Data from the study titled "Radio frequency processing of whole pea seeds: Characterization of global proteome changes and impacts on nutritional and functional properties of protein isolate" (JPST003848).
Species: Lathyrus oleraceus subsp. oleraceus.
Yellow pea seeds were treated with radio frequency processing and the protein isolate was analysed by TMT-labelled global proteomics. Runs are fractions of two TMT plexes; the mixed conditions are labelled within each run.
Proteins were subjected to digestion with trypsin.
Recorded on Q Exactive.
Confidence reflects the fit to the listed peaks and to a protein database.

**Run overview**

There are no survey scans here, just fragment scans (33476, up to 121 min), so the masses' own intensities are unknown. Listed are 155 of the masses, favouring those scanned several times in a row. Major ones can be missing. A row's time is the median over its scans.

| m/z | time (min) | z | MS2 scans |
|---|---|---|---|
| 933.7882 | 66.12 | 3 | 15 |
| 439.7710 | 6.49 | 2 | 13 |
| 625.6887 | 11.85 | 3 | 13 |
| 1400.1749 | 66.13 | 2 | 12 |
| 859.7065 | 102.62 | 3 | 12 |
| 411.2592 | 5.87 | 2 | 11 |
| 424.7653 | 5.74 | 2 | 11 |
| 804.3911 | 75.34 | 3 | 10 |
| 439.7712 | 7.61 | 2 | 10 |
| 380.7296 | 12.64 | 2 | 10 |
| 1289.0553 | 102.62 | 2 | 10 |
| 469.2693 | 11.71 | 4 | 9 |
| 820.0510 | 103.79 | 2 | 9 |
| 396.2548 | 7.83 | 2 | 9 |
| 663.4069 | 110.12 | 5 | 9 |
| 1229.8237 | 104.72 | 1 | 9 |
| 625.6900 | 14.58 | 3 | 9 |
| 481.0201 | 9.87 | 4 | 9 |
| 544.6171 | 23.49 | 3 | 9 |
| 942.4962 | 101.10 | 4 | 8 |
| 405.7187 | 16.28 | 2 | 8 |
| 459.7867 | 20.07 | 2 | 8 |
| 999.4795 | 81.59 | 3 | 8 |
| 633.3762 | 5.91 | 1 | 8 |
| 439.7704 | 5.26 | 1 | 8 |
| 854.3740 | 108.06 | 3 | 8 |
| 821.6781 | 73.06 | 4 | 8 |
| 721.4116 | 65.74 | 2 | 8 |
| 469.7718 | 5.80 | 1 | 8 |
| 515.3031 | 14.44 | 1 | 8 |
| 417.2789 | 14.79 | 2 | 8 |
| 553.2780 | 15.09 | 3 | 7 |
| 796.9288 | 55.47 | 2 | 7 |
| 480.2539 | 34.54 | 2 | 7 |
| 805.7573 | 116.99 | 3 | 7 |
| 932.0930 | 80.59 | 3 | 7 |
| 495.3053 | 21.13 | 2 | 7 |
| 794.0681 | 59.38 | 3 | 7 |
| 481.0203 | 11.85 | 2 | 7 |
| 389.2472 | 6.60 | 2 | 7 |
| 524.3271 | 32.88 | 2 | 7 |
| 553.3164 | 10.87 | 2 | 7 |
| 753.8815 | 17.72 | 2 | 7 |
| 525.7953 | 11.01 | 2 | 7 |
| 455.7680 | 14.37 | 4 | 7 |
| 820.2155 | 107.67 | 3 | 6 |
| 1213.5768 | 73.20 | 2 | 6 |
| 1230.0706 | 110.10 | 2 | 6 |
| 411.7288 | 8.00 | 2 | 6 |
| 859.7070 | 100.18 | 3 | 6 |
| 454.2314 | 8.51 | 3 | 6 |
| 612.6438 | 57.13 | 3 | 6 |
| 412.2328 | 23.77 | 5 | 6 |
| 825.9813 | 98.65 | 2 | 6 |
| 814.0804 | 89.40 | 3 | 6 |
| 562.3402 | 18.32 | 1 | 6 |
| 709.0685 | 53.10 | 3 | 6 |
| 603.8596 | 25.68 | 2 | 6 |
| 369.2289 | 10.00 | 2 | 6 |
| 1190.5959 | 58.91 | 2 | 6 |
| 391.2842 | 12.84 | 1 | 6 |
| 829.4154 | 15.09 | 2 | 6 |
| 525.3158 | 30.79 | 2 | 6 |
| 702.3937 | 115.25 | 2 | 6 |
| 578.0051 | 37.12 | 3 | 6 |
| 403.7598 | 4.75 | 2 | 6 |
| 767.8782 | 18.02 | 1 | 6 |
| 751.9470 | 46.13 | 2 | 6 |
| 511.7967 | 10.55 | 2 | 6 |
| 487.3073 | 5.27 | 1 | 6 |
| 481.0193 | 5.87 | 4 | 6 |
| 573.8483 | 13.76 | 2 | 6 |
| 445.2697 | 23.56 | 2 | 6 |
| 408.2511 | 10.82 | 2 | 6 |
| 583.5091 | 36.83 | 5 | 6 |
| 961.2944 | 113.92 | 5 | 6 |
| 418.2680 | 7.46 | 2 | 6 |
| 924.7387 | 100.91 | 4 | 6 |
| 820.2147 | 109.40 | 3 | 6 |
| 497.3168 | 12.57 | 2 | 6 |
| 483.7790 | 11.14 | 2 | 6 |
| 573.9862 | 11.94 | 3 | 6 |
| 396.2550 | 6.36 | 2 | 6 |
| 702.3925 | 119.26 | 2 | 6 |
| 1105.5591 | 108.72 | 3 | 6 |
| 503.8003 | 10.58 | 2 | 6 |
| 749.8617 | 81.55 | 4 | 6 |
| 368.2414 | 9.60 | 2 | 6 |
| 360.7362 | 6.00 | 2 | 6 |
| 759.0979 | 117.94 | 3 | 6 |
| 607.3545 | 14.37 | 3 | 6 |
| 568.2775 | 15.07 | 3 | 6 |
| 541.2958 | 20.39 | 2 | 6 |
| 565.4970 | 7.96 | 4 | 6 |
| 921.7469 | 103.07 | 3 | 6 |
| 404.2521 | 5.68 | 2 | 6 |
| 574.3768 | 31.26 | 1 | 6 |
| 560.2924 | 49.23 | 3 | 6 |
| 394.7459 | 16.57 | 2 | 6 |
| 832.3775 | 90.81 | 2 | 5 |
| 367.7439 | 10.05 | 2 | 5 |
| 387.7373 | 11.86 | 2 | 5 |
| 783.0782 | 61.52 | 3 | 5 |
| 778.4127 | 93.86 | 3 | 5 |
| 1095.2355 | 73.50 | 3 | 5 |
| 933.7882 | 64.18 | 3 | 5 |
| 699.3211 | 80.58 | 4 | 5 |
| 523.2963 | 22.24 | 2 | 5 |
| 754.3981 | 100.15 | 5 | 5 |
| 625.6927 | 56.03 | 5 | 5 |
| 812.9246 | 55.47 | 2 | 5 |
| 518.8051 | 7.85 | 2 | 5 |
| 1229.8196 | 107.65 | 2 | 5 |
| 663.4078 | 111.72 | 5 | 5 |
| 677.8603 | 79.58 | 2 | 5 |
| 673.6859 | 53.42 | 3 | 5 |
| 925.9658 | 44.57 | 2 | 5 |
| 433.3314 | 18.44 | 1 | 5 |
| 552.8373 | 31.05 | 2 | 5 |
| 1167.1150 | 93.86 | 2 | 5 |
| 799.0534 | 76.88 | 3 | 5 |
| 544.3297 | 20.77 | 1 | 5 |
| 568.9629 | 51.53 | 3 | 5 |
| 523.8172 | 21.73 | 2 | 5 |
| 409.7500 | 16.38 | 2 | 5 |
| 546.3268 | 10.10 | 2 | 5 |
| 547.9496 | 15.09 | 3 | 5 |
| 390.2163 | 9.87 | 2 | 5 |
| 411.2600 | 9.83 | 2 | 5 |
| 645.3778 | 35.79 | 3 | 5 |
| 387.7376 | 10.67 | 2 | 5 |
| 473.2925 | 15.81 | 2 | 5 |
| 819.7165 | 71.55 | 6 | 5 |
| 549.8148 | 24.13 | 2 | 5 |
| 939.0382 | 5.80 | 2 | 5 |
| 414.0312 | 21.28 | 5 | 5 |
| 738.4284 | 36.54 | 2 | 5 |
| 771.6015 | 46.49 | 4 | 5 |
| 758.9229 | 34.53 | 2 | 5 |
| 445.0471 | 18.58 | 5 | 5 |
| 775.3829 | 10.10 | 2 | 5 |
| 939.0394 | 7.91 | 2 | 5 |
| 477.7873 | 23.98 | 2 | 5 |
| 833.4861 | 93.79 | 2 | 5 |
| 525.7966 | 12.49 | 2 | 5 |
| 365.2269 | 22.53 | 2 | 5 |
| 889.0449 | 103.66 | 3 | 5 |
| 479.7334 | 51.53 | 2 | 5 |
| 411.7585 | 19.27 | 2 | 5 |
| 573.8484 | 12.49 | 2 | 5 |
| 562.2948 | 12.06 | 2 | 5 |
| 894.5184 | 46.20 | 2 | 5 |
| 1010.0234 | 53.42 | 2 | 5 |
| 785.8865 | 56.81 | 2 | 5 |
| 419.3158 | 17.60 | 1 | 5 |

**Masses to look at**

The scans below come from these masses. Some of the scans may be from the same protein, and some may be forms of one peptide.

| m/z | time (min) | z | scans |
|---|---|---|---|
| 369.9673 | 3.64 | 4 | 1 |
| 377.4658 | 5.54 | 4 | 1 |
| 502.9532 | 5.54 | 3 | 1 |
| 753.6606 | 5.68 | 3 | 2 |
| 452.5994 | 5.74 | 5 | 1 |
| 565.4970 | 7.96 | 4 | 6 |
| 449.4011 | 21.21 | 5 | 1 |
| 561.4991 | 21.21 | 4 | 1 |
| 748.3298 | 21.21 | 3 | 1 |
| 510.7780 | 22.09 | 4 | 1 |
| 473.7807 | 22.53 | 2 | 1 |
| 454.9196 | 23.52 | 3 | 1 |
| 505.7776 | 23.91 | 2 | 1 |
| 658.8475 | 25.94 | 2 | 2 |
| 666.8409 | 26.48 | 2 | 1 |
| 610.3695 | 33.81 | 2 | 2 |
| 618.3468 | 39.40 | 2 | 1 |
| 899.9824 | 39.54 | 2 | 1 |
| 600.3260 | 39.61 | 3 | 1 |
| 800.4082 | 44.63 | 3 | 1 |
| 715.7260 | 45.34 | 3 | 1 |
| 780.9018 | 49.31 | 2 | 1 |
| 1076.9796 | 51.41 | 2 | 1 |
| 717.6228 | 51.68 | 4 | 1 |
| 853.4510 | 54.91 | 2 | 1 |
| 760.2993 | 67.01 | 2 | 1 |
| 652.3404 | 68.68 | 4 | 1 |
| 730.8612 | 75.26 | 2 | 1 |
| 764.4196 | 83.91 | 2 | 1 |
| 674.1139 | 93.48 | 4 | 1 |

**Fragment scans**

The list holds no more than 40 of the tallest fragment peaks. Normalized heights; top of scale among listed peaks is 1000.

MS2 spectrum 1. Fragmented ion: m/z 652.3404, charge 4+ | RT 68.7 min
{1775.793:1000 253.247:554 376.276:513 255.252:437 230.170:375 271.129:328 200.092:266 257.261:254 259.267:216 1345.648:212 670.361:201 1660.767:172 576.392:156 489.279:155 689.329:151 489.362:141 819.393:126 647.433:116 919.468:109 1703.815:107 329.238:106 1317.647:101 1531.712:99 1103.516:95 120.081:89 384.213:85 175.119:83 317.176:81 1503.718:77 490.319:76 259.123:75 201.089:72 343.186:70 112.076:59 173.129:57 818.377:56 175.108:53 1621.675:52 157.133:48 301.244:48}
Candidates:
- [TMT6plex]-QESDEERLEWEDLAASLK[TMT6plex]: 0.99
From: tripeptidyl-peptidase II (KIW84_012936, A0A9D5BIU3)
Assignments: 376.276 y1, 489.362 y2, 576.392 y3, 647.433 y4, 689.329 b4, 818.377 b5, 1103.516 b7, 1345.648 b9, 1531.712 b10, 1660.767 b11, 1775.793 b12, 1317.647 a9, 1503.718 a10, 230.170 whole tag

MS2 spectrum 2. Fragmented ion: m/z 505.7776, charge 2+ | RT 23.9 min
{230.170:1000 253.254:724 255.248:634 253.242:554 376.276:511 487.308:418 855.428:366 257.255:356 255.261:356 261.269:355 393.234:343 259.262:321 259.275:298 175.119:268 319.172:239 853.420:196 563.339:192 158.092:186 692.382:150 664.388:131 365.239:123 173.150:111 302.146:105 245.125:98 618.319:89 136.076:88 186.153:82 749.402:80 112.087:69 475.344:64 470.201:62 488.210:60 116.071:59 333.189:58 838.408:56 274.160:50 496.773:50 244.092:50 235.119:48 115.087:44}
Candidates:
- [TMT6plex]-YIGEGSR: 0.70
- another sequence or form: 0.30
From: 26S proteasome regulatory subunit 8 A (KIW84_072483, A0A9D4ZXA7), if the peptide is right
Assignments: 175.119 y1, 319.172 y3, 618.319 y6, 393.234 b1, 563.339 b3, 692.382 b4, 749.402 b5, 158.092 y1-NH3, 245.125 y2-NH3, 302.146 y3-NH3, 488.210 y5-NH3, 365.239 a1, 664.388 a4, 496.773 precursor-H2O++, 244.092 internal GEG, 112.087 imm. R-NH3, 136.076 imm. Y, 230.170 whole tag

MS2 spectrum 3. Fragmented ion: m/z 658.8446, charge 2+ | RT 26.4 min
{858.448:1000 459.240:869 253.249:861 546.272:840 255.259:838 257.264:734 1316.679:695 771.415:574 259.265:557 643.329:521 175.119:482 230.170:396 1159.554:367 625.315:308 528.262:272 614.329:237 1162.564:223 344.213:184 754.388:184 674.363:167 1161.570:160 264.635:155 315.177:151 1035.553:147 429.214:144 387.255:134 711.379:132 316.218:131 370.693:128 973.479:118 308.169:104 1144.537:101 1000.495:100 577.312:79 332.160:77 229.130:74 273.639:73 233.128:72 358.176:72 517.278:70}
Candidates:
- [TMT6plex]-NDSPPPYAAR: 0.99
From: Oil body-associated protein 1A (KIW84_052913, A0A9D4WRN6)
Assignments: 175.119 y1, 577.312 y5, 674.363 y6, 771.415 y7, 858.448 y8, 973.479 y9, 344.213 b1, 459.240 b2, 546.272 b3, 643.329 b4, 1000.495 b7, 229.130 y2-NH3, 754.388 y7-NH3, 528.262 b3-H2O, 625.315 b4-H2O, 316.218 a1, 1316.679 precursor, 332.160 internal PYA, 358.176 internal PPY, 429.214 internal PPYA, 230.170 whole tag

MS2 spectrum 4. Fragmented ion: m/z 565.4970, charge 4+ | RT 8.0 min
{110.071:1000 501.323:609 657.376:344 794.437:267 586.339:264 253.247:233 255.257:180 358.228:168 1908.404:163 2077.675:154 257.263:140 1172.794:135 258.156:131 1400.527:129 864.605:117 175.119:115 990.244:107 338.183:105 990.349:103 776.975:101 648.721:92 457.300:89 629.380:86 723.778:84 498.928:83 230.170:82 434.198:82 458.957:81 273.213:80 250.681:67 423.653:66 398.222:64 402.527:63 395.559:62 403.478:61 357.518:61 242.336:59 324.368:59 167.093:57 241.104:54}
Candidates:
- [+229.1629]-QVEAHHYC[+45.9877]GHQNEEM[+15.9949]R: 0.90
From: Oil body-associated protein 1A (KIW84_052913, A0A9D4WRN6)
Assignments: 175.119 y1, 358.228 b1, 457.300 b2, 586.339 b3, 657.376 b4, 794.437 b5, 434.198 b9+++, 258.156 y2-CH4SO, 629.380 a4, 110.071 imm. H, 230.170 whole tag

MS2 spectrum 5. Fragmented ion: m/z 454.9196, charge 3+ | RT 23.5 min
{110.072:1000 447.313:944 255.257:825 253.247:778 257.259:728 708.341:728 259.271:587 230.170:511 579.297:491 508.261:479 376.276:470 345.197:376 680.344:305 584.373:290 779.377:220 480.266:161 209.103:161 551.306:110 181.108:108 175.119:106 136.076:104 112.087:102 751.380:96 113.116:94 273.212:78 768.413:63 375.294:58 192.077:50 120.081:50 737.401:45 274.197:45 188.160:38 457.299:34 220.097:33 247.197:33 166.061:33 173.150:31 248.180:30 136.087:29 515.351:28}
Candidates:
- [TMT6plex]-DYAEAHAK[TMT6plex]: 0.99
From: L-ascorbate peroxidase (KIW84_052616, A0A9D4WQH1)
Assignments: 376.276 y1, 447.313 y2, 584.373 y3, 345.197 b1, 508.261 b2, 579.297 b3, 708.341 b4, 779.377 b5, 480.266 a2, 551.306 a3, 680.344 a4, 751.380 a5, 181.108 internal AH-CO, 209.103 internal AH, 110.072 imm. H, 136.076 imm. Y, 230.170 whole tag

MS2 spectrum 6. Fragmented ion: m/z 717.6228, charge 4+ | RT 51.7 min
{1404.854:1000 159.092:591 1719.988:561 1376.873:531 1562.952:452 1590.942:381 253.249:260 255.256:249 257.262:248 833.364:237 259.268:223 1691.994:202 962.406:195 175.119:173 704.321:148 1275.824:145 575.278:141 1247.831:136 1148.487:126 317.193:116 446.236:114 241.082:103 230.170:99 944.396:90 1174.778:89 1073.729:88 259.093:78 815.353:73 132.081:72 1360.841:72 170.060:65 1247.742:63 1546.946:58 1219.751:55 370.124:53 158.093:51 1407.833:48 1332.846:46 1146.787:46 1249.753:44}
Candidates:
- [TMT6plex]-K[TMT6plex]K[TMT6plex]ETTEWEWEEEEEAAR: 0.99
From: Cupin type-1 domain-containing protein (KIW84_024656, A0A9D5BCZ9)
Assignments: 175.119 y1, 317.193 y3, 446.236 y4, 575.278 y5, 704.321 y6, 833.364 y7, 962.406 y8, 1148.487 y9, 1073.729 b3, 1174.778 b4, 1275.824 b5, 1404.854 b6, 1590.942 b7, 1719.988 b8, 158.093 y1-NH3, 815.353 y7-H2O, 944.396 y8-H2O, 1146.787 a4, 1247.831 a5, 1376.873 a6, 1562.952 a7, 1691.994 a8, 241.082 internal EE-H2O, 259.093 internal EE, 159.092 imm. W, 230.170 whole tag

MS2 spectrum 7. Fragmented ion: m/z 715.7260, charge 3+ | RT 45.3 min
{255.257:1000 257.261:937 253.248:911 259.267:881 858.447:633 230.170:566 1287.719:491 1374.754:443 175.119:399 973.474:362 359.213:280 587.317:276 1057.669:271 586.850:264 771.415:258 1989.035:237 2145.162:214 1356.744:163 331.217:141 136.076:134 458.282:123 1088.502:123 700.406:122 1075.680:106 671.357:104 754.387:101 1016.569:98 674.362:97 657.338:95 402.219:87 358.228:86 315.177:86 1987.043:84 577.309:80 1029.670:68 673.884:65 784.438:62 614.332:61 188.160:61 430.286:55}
Against scan 3, this peptide measures about 828.48 Da heavier. The peaks in common include scan 3's y1, y5, y6, y7, y8 and y9. Shifted by that mass: scan 3's b2 to 1287.719 (b7 here), b3 to 1374.754 (b8 here).
Candidates:
- [TMT6plex]-EVELK[TMT6plex]N[Deamidated]DSPPPYAAR: 0.99
From: Oil body-associated protein 1A (KIW84_052913, A0A9D4WRN6)
Assignments: 175.119 y1, 577.309 y5, 674.362 y6, 771.415 y7, 858.447 y8, 973.474 y9, 1088.502 y10, 359.213 b1, 458.282 b2, 700.406 b4, 1057.669 b5, 586.850 b6++, 1287.719 b7, 1374.754 b8, 657.338 y6-NH3, 754.387 y7-NH3, 1356.744 b8-H2O, 331.217 a1, 430.286 a2, 1029.670 a5, 2145.162 precursor, 136.076 imm. Y, 230.170 whole tag

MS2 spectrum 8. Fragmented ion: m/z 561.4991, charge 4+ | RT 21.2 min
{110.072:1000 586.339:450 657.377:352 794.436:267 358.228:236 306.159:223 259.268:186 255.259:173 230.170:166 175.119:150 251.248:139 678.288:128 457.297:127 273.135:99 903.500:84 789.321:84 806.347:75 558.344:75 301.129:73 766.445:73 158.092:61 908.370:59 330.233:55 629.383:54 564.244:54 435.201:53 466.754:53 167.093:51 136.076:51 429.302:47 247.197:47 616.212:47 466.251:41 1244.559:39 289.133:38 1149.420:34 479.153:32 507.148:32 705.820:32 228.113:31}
Compared with scan 4, this peptide measures about 15.99 Da lighter. Shared peaks include scan 4's b1, b2, b3, b4, b5 and y1.
Candidates:
- [+229.1629]-QVEAHHYC[+45.9877]GHQNEEMR: 0.90
From: Oil body-associated protein 1A (KIW84_052913, A0A9D4WRN6)
Assignments: 175.119 y1, 306.159 y2, 435.201 y3, 564.244 y4, 678.288 y5, 806.347 y6, 1149.420 y9, 358.228 b1, 457.297 b2, 586.339 b3, 657.377 b4, 794.436 b5, 466.251 b6++, 158.092 y1-NH3, 289.133 y2-NH3, 789.321 y6-NH3, 330.233 a1, 429.302 a2, 558.344 a3, 629.383 a4, 766.445 a5, 273.135 internal HY-CO, 301.129 internal HY, 507.148 internal HYC[+45.9877]G, 110.072 imm. H, 136.076 imm. Y, 230.170 whole tag

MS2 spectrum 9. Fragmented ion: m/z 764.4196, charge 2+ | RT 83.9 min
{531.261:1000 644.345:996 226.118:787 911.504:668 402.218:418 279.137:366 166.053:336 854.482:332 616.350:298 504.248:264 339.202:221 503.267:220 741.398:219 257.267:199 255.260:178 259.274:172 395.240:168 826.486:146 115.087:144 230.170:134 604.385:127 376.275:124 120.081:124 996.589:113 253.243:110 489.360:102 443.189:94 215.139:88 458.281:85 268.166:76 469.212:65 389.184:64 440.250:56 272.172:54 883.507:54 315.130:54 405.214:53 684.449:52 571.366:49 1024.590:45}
Candidates:
- [TMT6plex]-GDELPLGIPQLM[Oxidation]: 0.99
From: Oil body-associated protein 1A (KIW84_052913, A0A9D4WRN6)
Assignments: 166.053 y1, 279.137 y2, 504.248 y4, 402.218 b2, 531.261 b3, 644.345 b4, 741.398 b5, 854.482 b6, 911.504 b7, 1024.590 b8, 215.139 y2-CH4SO, 389.184 y3-H2O, 440.250 y4-CH4SO, 503.267 a3, 616.350 a4, 826.486 a6, 883.507 a7, 996.589 a8, 226.118 internal PQ, 268.166 internal PLG, 339.202 internal IPQ, 230.170 whole tag

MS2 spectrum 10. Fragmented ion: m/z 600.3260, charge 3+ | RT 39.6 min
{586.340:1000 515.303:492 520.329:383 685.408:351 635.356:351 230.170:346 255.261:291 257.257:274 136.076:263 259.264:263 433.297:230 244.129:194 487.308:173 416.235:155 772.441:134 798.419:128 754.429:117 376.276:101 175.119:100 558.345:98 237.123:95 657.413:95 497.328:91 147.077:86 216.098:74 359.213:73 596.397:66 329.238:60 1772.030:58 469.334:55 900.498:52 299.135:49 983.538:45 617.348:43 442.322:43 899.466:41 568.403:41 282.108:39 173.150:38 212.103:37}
Candidates:
- [TMT6plex]-EGVAVSQTYDSGK[TMT6plex]: 0.99
From: SMP domain-containing protein (KIW84_056654, A0A9D4WYV9)
Assignments: 376.276 y1, 433.297 y2, 520.329 y3, 635.356 y4, 798.419 y5, 899.466 y6, 359.213 b1, 416.235 b2, 515.303 b3, 586.340 b4, 685.408 b5, 772.441 b6, 900.498 b7, 617.348 y4-H2O, 754.429 b6-H2O, 983.538 b8-H2O, 487.308 a3, 558.345 a4, 657.413 a5, 216.098 internal SQ, 136.076 imm. Y, 230.170 whole tag

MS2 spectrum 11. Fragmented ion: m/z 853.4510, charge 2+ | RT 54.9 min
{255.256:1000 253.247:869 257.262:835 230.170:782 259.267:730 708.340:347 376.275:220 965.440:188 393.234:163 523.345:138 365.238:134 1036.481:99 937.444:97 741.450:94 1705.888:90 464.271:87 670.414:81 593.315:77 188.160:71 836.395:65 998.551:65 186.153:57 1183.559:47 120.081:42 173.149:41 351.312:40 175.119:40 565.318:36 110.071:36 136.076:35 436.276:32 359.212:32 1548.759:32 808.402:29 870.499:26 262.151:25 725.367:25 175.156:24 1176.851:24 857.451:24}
Candidates:
- [TMT6plex]-YAEDQEAFFK[TMT6plex]: 0.99
From: L-ascorbate peroxidase (KIW84_052616, A0A9D4WQH1)
Assignments: 376.275 y1, 523.345 y2, 670.414 y3, 741.450 y4, 870.499 y5, 998.551 y6, 393.234 b1, 464.271 b2, 593.315 b3, 708.340 b4, 836.395 b5, 965.440 b6, 1036.481 b7, 1183.559 b8, 365.238 a1, 436.276 a2, 565.318 a3, 808.402 a5, 937.444 a6, 1705.888 precursor, 120.081 imm. F, 136.076 imm. Y, 230.170 whole tag

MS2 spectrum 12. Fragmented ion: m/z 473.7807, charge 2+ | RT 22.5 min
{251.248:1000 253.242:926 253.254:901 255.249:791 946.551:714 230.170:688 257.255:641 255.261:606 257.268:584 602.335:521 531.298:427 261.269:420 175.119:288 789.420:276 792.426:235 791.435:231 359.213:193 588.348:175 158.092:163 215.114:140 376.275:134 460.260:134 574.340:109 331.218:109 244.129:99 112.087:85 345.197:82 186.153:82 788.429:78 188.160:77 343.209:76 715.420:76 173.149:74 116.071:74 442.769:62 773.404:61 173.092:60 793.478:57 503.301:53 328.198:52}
Candidates:
- [TMT6plex]-ETAALGR: 0.99
From: Acyl-coenzyme A oxidase 4 (KIW84_034160, A0A9D4Y398)
Assignments: 175.119 y1, 588.348 y6, 359.213 b1, 460.260 b2, 531.298 b3, 602.335 b4, 715.420 b5, 158.092 y1-NH3, 215.114 y2-NH3, 328.198 y3-NH3, 331.218 a1, 503.301 a3, 574.340 a4, 946.551 precursor, 244.129 internal TAA, 112.087 imm. R-NH3, 230.170 whole tag

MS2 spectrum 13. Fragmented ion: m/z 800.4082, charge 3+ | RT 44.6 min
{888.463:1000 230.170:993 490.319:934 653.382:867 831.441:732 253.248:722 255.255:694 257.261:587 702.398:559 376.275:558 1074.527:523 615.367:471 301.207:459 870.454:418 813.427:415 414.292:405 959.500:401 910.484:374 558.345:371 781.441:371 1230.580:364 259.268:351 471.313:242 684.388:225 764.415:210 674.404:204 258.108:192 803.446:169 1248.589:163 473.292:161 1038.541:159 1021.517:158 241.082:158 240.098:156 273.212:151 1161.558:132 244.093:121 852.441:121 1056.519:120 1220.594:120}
Candidates:
- [TMT6plex]-AIGSGSEGADSSLQEQYNK[TMT6plex]: 0.99
From: Proteasome subunit alpha type (KIW84_066217, A0A9D4WHI6)
Assignments: 376.275 y1, 490.319 y2, 653.382 y3, 781.441 y4, 910.484 y5, 1038.541 y6, 301.207 b1, 414.292 b2, 471.313 b3, 558.345 b4, 615.367 b5, 702.398 b6, 831.441 b7, 888.463 b8, 959.500 b9, 1074.527 b10, 1161.558 b11, 1248.589 b12, 473.292 y2-NH3, 764.415 y4-NH3, 1021.517 y6-NH3, 684.388 b6-H2O, 813.427 b7-H2O, 870.454 b8-H2O, 1056.519 b10-H2O, 1230.580 b12-H2O, 273.212 a1, 674.404 a6, 803.446 a7, 1220.594 a12, 240.098 internal QE-H2O, 244.093 internal GAD, 258.108 internal QE, 230.170 whole tag

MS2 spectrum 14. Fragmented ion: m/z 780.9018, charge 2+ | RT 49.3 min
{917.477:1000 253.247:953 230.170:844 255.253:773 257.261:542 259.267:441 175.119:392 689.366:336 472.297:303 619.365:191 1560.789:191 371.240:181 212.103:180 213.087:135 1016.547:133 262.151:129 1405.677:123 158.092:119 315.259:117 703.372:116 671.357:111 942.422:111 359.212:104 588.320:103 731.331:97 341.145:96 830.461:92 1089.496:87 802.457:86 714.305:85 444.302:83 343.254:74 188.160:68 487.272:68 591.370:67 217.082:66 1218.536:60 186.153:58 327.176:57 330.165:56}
Candidates:
- [TMT6plex]-IEFPNPNEESR: 0.90
From: 26S proteasome regulatory subunit 8 A (KIW84_072483, A0A9D4ZXA7)
Assignments: 175.119 y1, 262.151 y2, 731.331 y6, 942.422 y8, 1089.496 y9, 1218.536 y10, 343.254 b1, 472.297 b2, 619.365 b3, 830.461 b5, 158.092 y1-NH3, 714.305 y6-NH3, 315.259 a1, 444.302 a2, 591.370 a3, 1560.789 precursor, 341.145 internal PNE, 230.170 whole tag

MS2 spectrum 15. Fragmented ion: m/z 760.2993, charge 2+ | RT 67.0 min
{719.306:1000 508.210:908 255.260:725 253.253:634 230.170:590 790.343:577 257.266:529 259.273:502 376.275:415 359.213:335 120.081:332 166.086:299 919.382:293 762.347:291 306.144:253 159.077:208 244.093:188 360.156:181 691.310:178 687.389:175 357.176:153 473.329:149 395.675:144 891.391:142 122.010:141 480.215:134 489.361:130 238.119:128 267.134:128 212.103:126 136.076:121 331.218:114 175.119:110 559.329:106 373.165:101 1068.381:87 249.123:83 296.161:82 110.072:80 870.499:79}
Candidates:
- [+229.1629]-EC[+45.9877]PNAEC[+45.9877]GAGTF: 0.90
From: Ubiquitin-40S ribosomal protein S27a (KIW84_071704, A0A9D4VK46)
Assignments: 166.086 y1, 267.134 y2, 359.213 b1, 508.210 b2, 719.306 b4, 790.343 b5, 919.382 b6, 1068.381 b7, 249.123 y2-H2O, 306.144 y3-H2O, 331.218 a1, 480.215 a2, 691.310 a4, 762.347 a5, 891.391 a6, 159.077 internal GT, 212.103 internal PN, 120.081 imm. F, 230.170 whole tag

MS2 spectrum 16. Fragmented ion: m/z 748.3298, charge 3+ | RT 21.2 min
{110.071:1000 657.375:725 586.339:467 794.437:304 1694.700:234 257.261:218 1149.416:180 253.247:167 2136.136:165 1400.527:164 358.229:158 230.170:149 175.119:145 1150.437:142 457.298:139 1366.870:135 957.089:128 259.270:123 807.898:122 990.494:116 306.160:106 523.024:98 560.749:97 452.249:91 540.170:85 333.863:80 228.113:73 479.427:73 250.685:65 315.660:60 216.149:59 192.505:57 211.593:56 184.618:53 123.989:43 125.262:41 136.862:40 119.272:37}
The same neutral mass as scan 8, at another charge and at about the same time. Recurring here: scan 8's b1, b2, b3, b4, b5, y1, y2 and y9.
Candidates:
- [+229.1629]-QVEAHHYC[+45.9877]GHQNEEMR: 0.90
From: Oil body-associated protein 1A (KIW84_052913, A0A9D4WRN6)
Assignments: 175.119 y1, 306.160 y2, 1149.416 y9, 358.229 b1, 457.298 b2, 586.339 b3, 657.375 b4, 794.437 b5, 110.071 imm. H, 230.170 whole tag

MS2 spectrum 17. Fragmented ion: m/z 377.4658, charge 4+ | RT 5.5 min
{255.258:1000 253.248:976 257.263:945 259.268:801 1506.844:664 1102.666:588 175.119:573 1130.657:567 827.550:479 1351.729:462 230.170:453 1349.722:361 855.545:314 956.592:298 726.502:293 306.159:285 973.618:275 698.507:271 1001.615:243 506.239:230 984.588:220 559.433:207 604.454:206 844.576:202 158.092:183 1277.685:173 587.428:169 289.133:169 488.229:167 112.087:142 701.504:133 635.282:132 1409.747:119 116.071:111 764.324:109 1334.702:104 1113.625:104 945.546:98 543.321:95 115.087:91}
Candidates:
- [TMT6plex]-K[TMT6plex]REEEAMR: 0.99
From: Cupin type-1 domain-containing protein (KIW84_024656, A0A9D5BCZ9)
Assignments: 175.119 y1, 306.159 y2, 506.239 y4, 635.282 y5, 764.324 y6, 587.428 b1, 1001.615 b4, 1130.657 b5, 158.092 y1-NH3, 289.133 y2-NH3, 488.229 y4-H2O, 726.502 b2-NH3, 855.545 b3-NH3, 984.588 b4-NH3, 1113.625 b5-NH3, 559.433 a1, 844.576 a3, 973.618 a4, 1102.666 a5, 1506.844 precursor, 112.087 imm. R-NH3, 230.170 whole tag

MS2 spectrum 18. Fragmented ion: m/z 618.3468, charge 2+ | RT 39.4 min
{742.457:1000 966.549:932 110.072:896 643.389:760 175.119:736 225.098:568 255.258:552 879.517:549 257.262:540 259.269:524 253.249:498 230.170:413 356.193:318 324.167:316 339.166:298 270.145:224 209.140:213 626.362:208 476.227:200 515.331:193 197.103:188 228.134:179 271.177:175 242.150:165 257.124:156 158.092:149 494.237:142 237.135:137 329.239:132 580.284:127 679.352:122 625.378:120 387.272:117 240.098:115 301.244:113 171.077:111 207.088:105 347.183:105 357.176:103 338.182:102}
Candidates: none found

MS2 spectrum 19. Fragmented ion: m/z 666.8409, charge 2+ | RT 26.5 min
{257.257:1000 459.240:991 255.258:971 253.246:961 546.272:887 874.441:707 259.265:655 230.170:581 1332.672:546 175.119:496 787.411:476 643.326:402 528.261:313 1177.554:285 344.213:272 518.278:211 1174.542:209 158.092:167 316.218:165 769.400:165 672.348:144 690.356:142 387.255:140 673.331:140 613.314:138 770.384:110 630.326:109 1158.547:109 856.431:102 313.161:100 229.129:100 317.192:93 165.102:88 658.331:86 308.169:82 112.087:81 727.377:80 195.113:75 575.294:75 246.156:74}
Candidates:
- [TMT6plex]-NDSPPP[Oxidation]YAAR: 0.50
- [TMT6plex]-NDSPP[Oxidation]PYAAR: 0.25
- another sequence or form: 0.25
Same sequence; the site is what is uncertain.
From: Oil body-associated protein 1A (KIW84_052913, A0A9D4WRN6), if the peptide is right
Assignments for the first candidate: 175.119 y1, 246.156 y2, 317.192 y3, 690.356 y6, 787.411 y7, 874.441 y8, 344.213 b1, 459.240 b2, 546.272 b3, 643.326 b4, 158.092 y1-NH3, 229.129 y2-NH3, 673.331 y6-NH3, 770.384 y7-NH3, 856.431 y8-H2O, 528.261 b3-H2O, 316.218 a1, 518.278 a3, 658.331 precursor-NH3++, 1332.672 precursor, 195.113 internal PP, 112.087 imm. R-NH3, 230.170 whole tag

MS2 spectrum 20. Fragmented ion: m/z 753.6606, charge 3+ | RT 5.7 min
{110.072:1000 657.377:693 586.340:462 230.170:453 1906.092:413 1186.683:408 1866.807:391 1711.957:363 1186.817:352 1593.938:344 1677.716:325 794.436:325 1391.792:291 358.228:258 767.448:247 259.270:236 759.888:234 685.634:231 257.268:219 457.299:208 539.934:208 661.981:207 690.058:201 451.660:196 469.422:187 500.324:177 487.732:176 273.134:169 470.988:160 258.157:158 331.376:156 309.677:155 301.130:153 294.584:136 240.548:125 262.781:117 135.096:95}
The same neutral mass as scan 4, at another charge, but 2 min earlier. Shared peaks include that scan's b1, b2, b3, b4 and b5.
Candidates:
- [+229.1629]-QVEAHHYC[+45.9877]GHQNEEM[+15.9949]R: 0.90
From: Oil body-associated protein 1A (KIW84_052913, A0A9D4WRN6)
Assignments: 358.228 b1, 457.299 b2, 586.340 b3, 657.377 b4, 794.436 b5, 258.157 y2-CH4SO, 110.072 imm. H, 230.170 whole tag

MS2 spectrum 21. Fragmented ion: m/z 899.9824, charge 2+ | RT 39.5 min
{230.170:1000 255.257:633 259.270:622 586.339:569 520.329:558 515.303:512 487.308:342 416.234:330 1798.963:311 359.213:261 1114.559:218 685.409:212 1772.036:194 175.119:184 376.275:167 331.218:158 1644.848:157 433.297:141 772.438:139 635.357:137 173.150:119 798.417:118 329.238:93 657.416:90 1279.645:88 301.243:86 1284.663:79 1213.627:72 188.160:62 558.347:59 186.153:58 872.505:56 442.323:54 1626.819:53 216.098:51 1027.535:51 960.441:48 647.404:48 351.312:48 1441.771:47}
The same neutral mass as scan 10, at another charge and at about the same time. The peaks in common include that scan's b4, b5, b6, y1, y2, y3, y4 and y5.
Candidates:
- [TMT6plex]-EGVAVSQTYDSGK[TMT6plex]: 0.99
From: SMP domain-containing protein (KIW84_056654, A0A9D4WYV9)
Assignments: 376.275 y1, 433.297 y2, 520.329 y3, 635.357 y4, 798.417 y5, 1027.535 y7, 1114.559 y8, 1213.627 y9, 1284.663 y10, 359.213 b1, 416.234 b2, 515.303 b3, 586.339 b4, 685.409 b5, 772.438 b6, 1279.645 b10, 331.218 a1, 487.308 a3, 558.347 a4, 657.416 a5, 1798.963 precursor, 216.098 internal SQ, 230.170 whole tag

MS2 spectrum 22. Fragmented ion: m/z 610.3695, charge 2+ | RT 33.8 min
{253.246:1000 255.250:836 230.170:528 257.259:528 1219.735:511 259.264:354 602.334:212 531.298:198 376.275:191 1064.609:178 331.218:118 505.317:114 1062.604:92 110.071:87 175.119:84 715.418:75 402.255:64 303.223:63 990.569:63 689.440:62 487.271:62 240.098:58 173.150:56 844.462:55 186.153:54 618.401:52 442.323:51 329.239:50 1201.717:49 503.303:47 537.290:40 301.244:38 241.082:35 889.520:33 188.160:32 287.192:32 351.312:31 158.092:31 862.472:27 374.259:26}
Candidates:
- [TMT6plex]-TAEAIEK[TMT6plex]: 0.99
From: UDP-glucose 6-dehydrogenase (KIW84_036069, A0A9D4Y3M5)
Assignments: 376.275 y1, 505.317 y2, 618.401 y3, 689.440 y4, 889.520 y6, 331.218 b1, 402.255 b2, 531.298 b3, 602.334 b4, 715.418 b5, 844.462 b6, 303.223 a1, 374.259 a2, 503.303 a3, 1219.735 precursor, 230.170 whole tag

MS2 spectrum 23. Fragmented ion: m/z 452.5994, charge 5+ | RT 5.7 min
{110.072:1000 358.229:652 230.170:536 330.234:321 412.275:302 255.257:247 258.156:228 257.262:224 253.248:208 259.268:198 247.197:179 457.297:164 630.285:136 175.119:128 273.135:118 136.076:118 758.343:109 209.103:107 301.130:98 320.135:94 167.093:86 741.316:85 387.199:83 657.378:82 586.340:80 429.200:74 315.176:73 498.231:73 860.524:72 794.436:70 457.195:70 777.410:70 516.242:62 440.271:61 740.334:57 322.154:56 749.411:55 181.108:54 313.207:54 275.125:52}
The same neutral mass as scan 20, at another charge and at about the same time. Recurring here: scan 20's b1, b2, b3, b4 and b5.
Candidates:
- [+229.1629]-QVEAHHYC[+45.9877]GHQNEEM[+15.9949]R: 0.90
From: Oil body-associated protein 1A (KIW84_052913, A0A9D4WRN6)
Assignments: 175.119 y1, 322.154 y2, 358.229 b1, 457.297 b2, 586.340 b3, 657.378 b4, 794.436 b5, 258.156 y2-CH4SO, 387.199 y3-CH4SO, 516.242 y4-CH4SO, 630.285 y5-CH4SO, 758.343 y6-CH4SO, 440.271 b2-NH3, 777.410 b5-NH3, 330.234 a1, 181.108 internal AH-CO, 209.103 internal AH, 273.135 internal HY-CO, 275.125 internal HH, 301.130 internal HY, 110.072 imm. H, 136.076 imm. Y, 230.170 whole tag

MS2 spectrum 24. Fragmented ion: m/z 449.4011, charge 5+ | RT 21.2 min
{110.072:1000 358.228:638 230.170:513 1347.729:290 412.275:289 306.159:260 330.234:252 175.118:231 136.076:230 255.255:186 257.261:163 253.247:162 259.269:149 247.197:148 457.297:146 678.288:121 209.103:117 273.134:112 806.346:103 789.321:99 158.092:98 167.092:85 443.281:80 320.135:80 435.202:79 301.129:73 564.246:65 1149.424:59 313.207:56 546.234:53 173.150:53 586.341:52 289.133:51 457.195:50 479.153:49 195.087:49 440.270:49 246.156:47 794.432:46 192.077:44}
Same neutral mass as scan 16, in a different charge state and at about the same time. The peaks in common include scan 16's b1, b2, b3, b5, y1, y2 and y9.
Candidates:
- [+229.1629]-QVEAHHYC[+45.9877]GHQNEEMR: 0.90
From: Oil body-associated protein 1A (KIW84_052913, A0A9D4WRN6)
Assignments: 175.118 y1, 306.159 y2, 435.202 y3, 564.246 y4, 678.288 y5, 806.346 y6, 1149.424 y9, 358.228 b1, 457.297 b2, 586.341 b3, 794.432 b5, 158.092 y1-NH3, 289.133 y2-NH3, 546.234 y4-H2O, 789.321 y6-NH3, 440.270 b2-NH3, 330.234 a1, 167.092 internal GH-CO, 195.087 internal GH, 209.103 internal AH, 273.134 internal HY-CO, 301.129 internal HY, 110.072 imm. H, 136.076 imm. Y, 230.170 whole tag

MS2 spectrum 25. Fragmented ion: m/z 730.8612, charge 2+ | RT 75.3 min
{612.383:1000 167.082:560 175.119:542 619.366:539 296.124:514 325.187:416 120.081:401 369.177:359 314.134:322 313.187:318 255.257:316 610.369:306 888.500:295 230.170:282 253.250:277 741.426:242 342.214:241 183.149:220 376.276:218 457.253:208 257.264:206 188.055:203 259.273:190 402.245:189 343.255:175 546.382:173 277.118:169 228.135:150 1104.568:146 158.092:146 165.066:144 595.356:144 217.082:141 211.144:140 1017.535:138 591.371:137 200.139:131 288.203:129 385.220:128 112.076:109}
Candidates: none found

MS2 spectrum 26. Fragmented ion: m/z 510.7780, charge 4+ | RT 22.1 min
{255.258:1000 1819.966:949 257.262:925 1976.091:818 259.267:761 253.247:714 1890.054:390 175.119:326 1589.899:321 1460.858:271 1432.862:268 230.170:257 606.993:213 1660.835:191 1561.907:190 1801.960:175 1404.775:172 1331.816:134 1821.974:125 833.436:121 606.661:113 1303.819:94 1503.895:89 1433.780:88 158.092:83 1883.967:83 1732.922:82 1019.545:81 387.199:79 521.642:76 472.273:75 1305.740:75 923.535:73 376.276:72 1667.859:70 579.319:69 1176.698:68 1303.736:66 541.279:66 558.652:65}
Candidates:
- [TMT6plex]-EK[TMT6plex]K[TMT6plex]EEEEM[Oxidation]ER: 0.90
From: Cupin type-1 domain-containing protein (KIW84_024656, A0A9D5BCZ9)
Assignments: 175.119 y1, 1331.816 b5, 1460.858 b6, 1589.899 b7, 158.092 y1-NH3, 387.199 y3-CH4SO, 1303.819 a5, 1432.862 a6, 1561.907 a7, 230.170 whole tag

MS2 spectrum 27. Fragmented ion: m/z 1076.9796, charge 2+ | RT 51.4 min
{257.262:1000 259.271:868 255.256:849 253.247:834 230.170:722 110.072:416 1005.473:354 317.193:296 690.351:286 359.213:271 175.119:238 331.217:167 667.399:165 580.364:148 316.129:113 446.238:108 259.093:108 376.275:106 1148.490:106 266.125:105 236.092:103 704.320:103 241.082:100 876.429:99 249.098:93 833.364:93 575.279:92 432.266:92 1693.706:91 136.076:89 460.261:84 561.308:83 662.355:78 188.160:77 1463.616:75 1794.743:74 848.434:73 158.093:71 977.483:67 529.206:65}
Compared with scan 6, this peptide measures about 714.52 Da lighter. Recurring here: scan 6's y1, y3, y4, y5, y6, y7 and y9. Moved by the same mass: that scan's b3 to 359.213 (b1 here), b4 to 460.261 (b2 here), b5 to 561.308 (b3 here), b6 to 690.351 (b4 here), b7 to 876.429 (b5 here).
Candidates:
- [TMT6plex]-ETTEWEWEEEEEAAR: 0.99
From: Cupin type-1 domain-containing protein (KIW84_024656, A0A9D5BCZ9)
Assignments: 175.119 y1, 317.193 y3, 446.238 y4, 575.279 y5, 704.320 y6, 833.364 y7, 1148.490 y9, 1463.616 y11, 1693.706 y13, 1794.743 y14, 359.213 b1, 460.261 b2, 561.308 b3, 690.351 b4, 876.429 b5, 1005.473 b6, 158.093 y1-NH3, 331.217 a1, 432.266 a2, 662.355 a4, 848.434 a5, 977.483 a6, 230.170 whole tag

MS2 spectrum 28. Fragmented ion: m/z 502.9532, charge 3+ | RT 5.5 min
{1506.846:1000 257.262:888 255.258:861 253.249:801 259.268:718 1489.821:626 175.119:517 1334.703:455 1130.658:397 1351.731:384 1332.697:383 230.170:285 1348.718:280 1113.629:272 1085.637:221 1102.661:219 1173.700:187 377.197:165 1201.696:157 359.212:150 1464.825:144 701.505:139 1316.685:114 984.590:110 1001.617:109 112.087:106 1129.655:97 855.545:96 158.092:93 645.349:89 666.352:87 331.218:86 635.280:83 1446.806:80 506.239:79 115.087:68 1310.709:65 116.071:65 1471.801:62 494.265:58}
The same neutral mass as scan 17, at another charge and at about the same time. Recurring here: that scan's b4, b5, y1, y4 and y5.
Candidates:
- [TMT6plex]-K[TMT6plex]REEEAMR: 0.99
From: Cupin type-1 domain-containing protein (KIW84_024656, A0A9D5BCZ9)
Assignments: 175.119 y1, 377.197 y3, 506.239 y4, 635.280 y5, 1001.617 b4, 1130.658 b5, 1201.696 b6, 158.092 y1-NH3, 855.545 b3-NH3, 984.590 b4-NH3, 1113.629 b5-NH3, 1102.661 a5, 1173.700 a6, 1506.846 precursor, 112.087 imm. R-NH3, 230.170 whole tag

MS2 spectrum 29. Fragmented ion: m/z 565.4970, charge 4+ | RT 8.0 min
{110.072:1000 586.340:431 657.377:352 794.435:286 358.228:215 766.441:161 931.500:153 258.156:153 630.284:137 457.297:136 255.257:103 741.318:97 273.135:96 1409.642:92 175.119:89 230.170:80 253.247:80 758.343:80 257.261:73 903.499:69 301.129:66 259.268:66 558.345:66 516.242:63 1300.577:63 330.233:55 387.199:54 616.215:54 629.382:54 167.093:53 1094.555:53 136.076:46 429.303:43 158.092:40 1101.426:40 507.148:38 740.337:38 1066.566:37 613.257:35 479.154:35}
The same precursor as scan 4 and at about the same time. Recurring here: that scan's b1, b2, b3, b4, b5 and y1.
Candidates:
- [+229.1629]-QVEAHHYC[+45.9877]GHQNEEM[+15.9949]R: 0.90
From: Oil body-associated protein 1A (KIW84_052913, A0A9D4WRN6)
Assignments: 175.119 y1, 358.228 b1, 457.297 b2, 586.340 b3, 657.377 b4, 794.435 b5, 931.500 b6, 1094.555 b7, 1300.577 b9, 158.092 y1-NH3, 258.156 y2-CH4SO, 387.199 y3-CH4SO, 516.242 y4-CH4SO, 630.284 y5-CH4SO, 758.343 y6-CH4SO, 1101.426 y9-CH4SO, 330.233 a1, 429.303 a2, 558.345 a3, 629.382 a4, 766.441 a5, 903.499 a6, 1066.566 a7, 273.135 internal HY-CO, 301.129 internal HY, 507.148 internal HYC[+45.9877]G, 110.072 imm. H, 136.076 imm. Y, 230.170 whole tag

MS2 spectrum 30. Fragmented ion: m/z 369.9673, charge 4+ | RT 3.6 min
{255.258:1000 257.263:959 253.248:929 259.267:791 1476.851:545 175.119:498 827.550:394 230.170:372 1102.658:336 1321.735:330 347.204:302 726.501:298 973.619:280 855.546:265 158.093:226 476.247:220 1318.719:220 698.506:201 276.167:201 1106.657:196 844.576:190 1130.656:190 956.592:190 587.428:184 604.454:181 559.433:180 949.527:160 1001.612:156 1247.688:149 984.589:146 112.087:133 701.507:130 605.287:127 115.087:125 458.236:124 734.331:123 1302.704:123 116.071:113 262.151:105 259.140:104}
Candidates:
- [TMT6plex]-K[TMT6plex]REEEATR: 0.90
From: Cupin type-1 domain-containing protein (KIW84_024656, A0A9D5BCZ9)
Assignments: 175.119 y1, 276.167 y2, 347.204 y3, 476.247 y4, 605.287 y5, 734.331 y6, 587.428 b1, 1001.612 b4, 1130.656 b5, 158.093 y1-NH3, 259.140 y2-NH3, 458.236 y4-H2O, 726.501 b2-NH3, 855.546 b3-NH3, 984.589 b4-NH3, 559.433 a1, 844.576 a3, 973.619 a4, 1102.658 a5, 1476.851 precursor, 112.087 imm. R-NH3, 230.170 whole tag

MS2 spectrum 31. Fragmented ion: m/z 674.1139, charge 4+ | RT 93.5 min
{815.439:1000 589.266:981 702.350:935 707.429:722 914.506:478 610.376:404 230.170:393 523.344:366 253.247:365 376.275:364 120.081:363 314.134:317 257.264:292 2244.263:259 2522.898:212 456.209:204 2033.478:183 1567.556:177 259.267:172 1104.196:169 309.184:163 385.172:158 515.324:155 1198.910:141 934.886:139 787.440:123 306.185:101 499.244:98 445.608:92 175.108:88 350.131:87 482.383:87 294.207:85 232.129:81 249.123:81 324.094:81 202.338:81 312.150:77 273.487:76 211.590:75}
Candidates:
- [TMT6plex]-DEDLLVLPTDAALFEDPSFK[TMT6plex]: 0.90
From: L-ascorbate peroxidase (KIW84_052616, A0A9D4WQH1)
Assignments: 376.275 y1, 523.344 y2, 610.376 y3, 707.429 y4, 589.266 b3, 702.350 b4, 815.439 b5, 914.506 b6, 787.440 a5, 314.134 internal PTD, 385.172 internal PTDA, 456.209 internal PTDAA, 120.081 imm. F, 230.170 whole tag

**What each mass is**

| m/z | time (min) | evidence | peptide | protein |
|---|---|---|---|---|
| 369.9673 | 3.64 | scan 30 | [TMT6plex]-K[TMT6plex]REEEATR | Cupin type-1 domain-containing protein (A0A9D5BCZ9) |
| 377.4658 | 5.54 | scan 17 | [TMT6plex]-K[TMT6plex]REEEAMR | Cupin type-1 domain-containing protein (A0A9D5BCZ9) |
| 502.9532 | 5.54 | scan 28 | [TMT6plex]-K[TMT6plex]REEEAMR | Cupin type-1 domain-containing protein (A0A9D5BCZ9) |
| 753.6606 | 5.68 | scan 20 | [+229.1629]-QVEAHHYC[+45.9877]GHQNEEM[+15.9949]R | Oil body-associated protein 1A (A0A9D4WRN6) |
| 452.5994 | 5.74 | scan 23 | [+229.1629]-QVEAHHYC[+45.9877]GHQNEEM[+15.9949]R | Oil body-associated protein 1A (A0A9D4WRN6) |
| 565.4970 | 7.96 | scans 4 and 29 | [+229.1629]-QVEAHHYC[+45.9877]GHQNEEM[+15.9949]R | Oil body-associated protein 1A (A0A9D4WRN6) |
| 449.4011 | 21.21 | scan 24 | [+229.1629]-QVEAHHYC[+45.9877]GHQNEEMR | Oil body-associated protein 1A (A0A9D4WRN6) |
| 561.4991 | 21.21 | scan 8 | [+229.1629]-QVEAHHYC[+45.9877]GHQNEEMR | Oil body-associated protein 1A (A0A9D4WRN6) |
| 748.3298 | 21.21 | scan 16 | [+229.1629]-QVEAHHYC[+45.9877]GHQNEEMR | Oil body-associated protein 1A (A0A9D4WRN6) |
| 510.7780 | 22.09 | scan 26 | [TMT6plex]-EK[TMT6plex]K[TMT6plex]EEEEM[Oxidation]ER | Cupin type-1 domain-containing protein (A0A9D5BCZ9) |
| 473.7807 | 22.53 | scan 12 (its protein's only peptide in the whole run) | [TMT6plex]-ETAALGR | Acyl-coenzyme A oxidase 4 (A0A9D4Y398) (rests on one peptide) |
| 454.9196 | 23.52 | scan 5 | [TMT6plex]-DYAEAHAK[TMT6plex] | L-ascorbate peroxidase (A0A9D4WQH1) |
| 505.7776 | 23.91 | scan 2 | [TMT6plex]-YIGEGSR (uncertain) | 26S proteasome regulatory subunit 8 A (A0A9D4ZXA7), if the peptide is right |
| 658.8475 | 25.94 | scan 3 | [TMT6plex]-NDSPPPYAAR | Oil body-associated protein 1A (A0A9D4WRN6) |
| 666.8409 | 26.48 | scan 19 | [TMT6plex]-NDSPPP[Oxidation]YAAR (only a guess) | Oil body-associated protein 1A (A0A9D4WRN6), if the peptide is right |
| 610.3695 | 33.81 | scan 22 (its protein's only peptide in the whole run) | [TMT6plex]-TAEAIEK[TMT6plex] | UDP-glucose 6-dehydrogenase (A0A9D4Y3M5) (rests on one peptide) |
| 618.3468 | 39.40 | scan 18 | not assigned | - |
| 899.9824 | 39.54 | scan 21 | [TMT6plex]-EGVAVSQTYDSGK[TMT6plex] | SMP domain-containing protein (A0A9D4WYV9) |
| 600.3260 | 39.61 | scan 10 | [TMT6plex]-EGVAVSQTYDSGK[TMT6plex] | SMP domain-containing protein (A0A9D4WYV9) |
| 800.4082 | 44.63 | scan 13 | [TMT6plex]-AIGSGSEGADSSLQEQYNK[TMT6plex] | Proteasome subunit alpha type (A0A9D4WHI6) |
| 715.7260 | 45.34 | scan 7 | [TMT6plex]-EVELK[TMT6plex]N[Deamidated]DSPPPYAAR | Oil body-associated protein 1A (A0A9D4WRN6) |
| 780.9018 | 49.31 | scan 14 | [TMT6plex]-IEFPNPNEESR | 26S proteasome regulatory subunit 8 A (A0A9D4ZXA7) |
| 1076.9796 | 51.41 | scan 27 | [TMT6plex]-ETTEWEWEEEEEAAR | Cupin type-1 domain-containing protein (A0A9D5BCZ9) |
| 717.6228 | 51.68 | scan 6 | [TMT6plex]-K[TMT6plex]K[TMT6plex]ETTEWEWEEEEEAAR | Cupin type-1 domain-containing protein (A0A9D5BCZ9) |
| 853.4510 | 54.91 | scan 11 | [TMT6plex]-YAEDQEAFFK[TMT6plex] | L-ascorbate peroxidase (A0A9D4WQH1) |
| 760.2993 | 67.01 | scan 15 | [+229.1629]-EC[+45.9877]PNAEC[+45.9877]GAGTF | Ubiquitin-40S ribosomal protein S27a (A0A9D4VK46) |
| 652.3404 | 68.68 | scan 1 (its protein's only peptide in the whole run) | [TMT6plex]-QESDEERLEWEDLAASLK[TMT6plex] | tripeptidyl-peptidase II (A0A9D5BIU3) (rests on one peptide) |
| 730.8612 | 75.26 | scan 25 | not assigned | - |
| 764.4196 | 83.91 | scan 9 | [TMT6plex]-GDELPLGIPQLM[Oxidation] | Oil body-associated protein 1A (A0A9D4WRN6) |
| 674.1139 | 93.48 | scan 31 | [TMT6plex]-DEDLLVLPTDAALFEDPSFK[TMT6plex] | L-ascorbate peroxidase (A0A9D4WQH1) |

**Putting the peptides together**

- Scans 3, 4, 7, 8, 9, 16, 20, 23, 24 and 29: 4 peptides of Oil body-associated protein 1A (KIW84_052913, A0A9D4WRN6). These scans cover residues 55-70, 152-163 and 222-236 of its 239 residues. Scan 19 may belong here too.
- Scans 5, 11 and 31: 3 peptides of L-ascorbate peroxidase (KIW84_052616, A0A9D4WQH1). These scans cover residues 314-333 and 339-356 of its 442 residues.
- Scans 6, 17, 26, 27, 28 and 30: 5 peptides of Cupin type-1 domain-containing protein (KIW84_024656, A0A9D5BCZ9). These scans cover residues 584-591, 612-619, 727-736 and 776-792 of its 822 residues.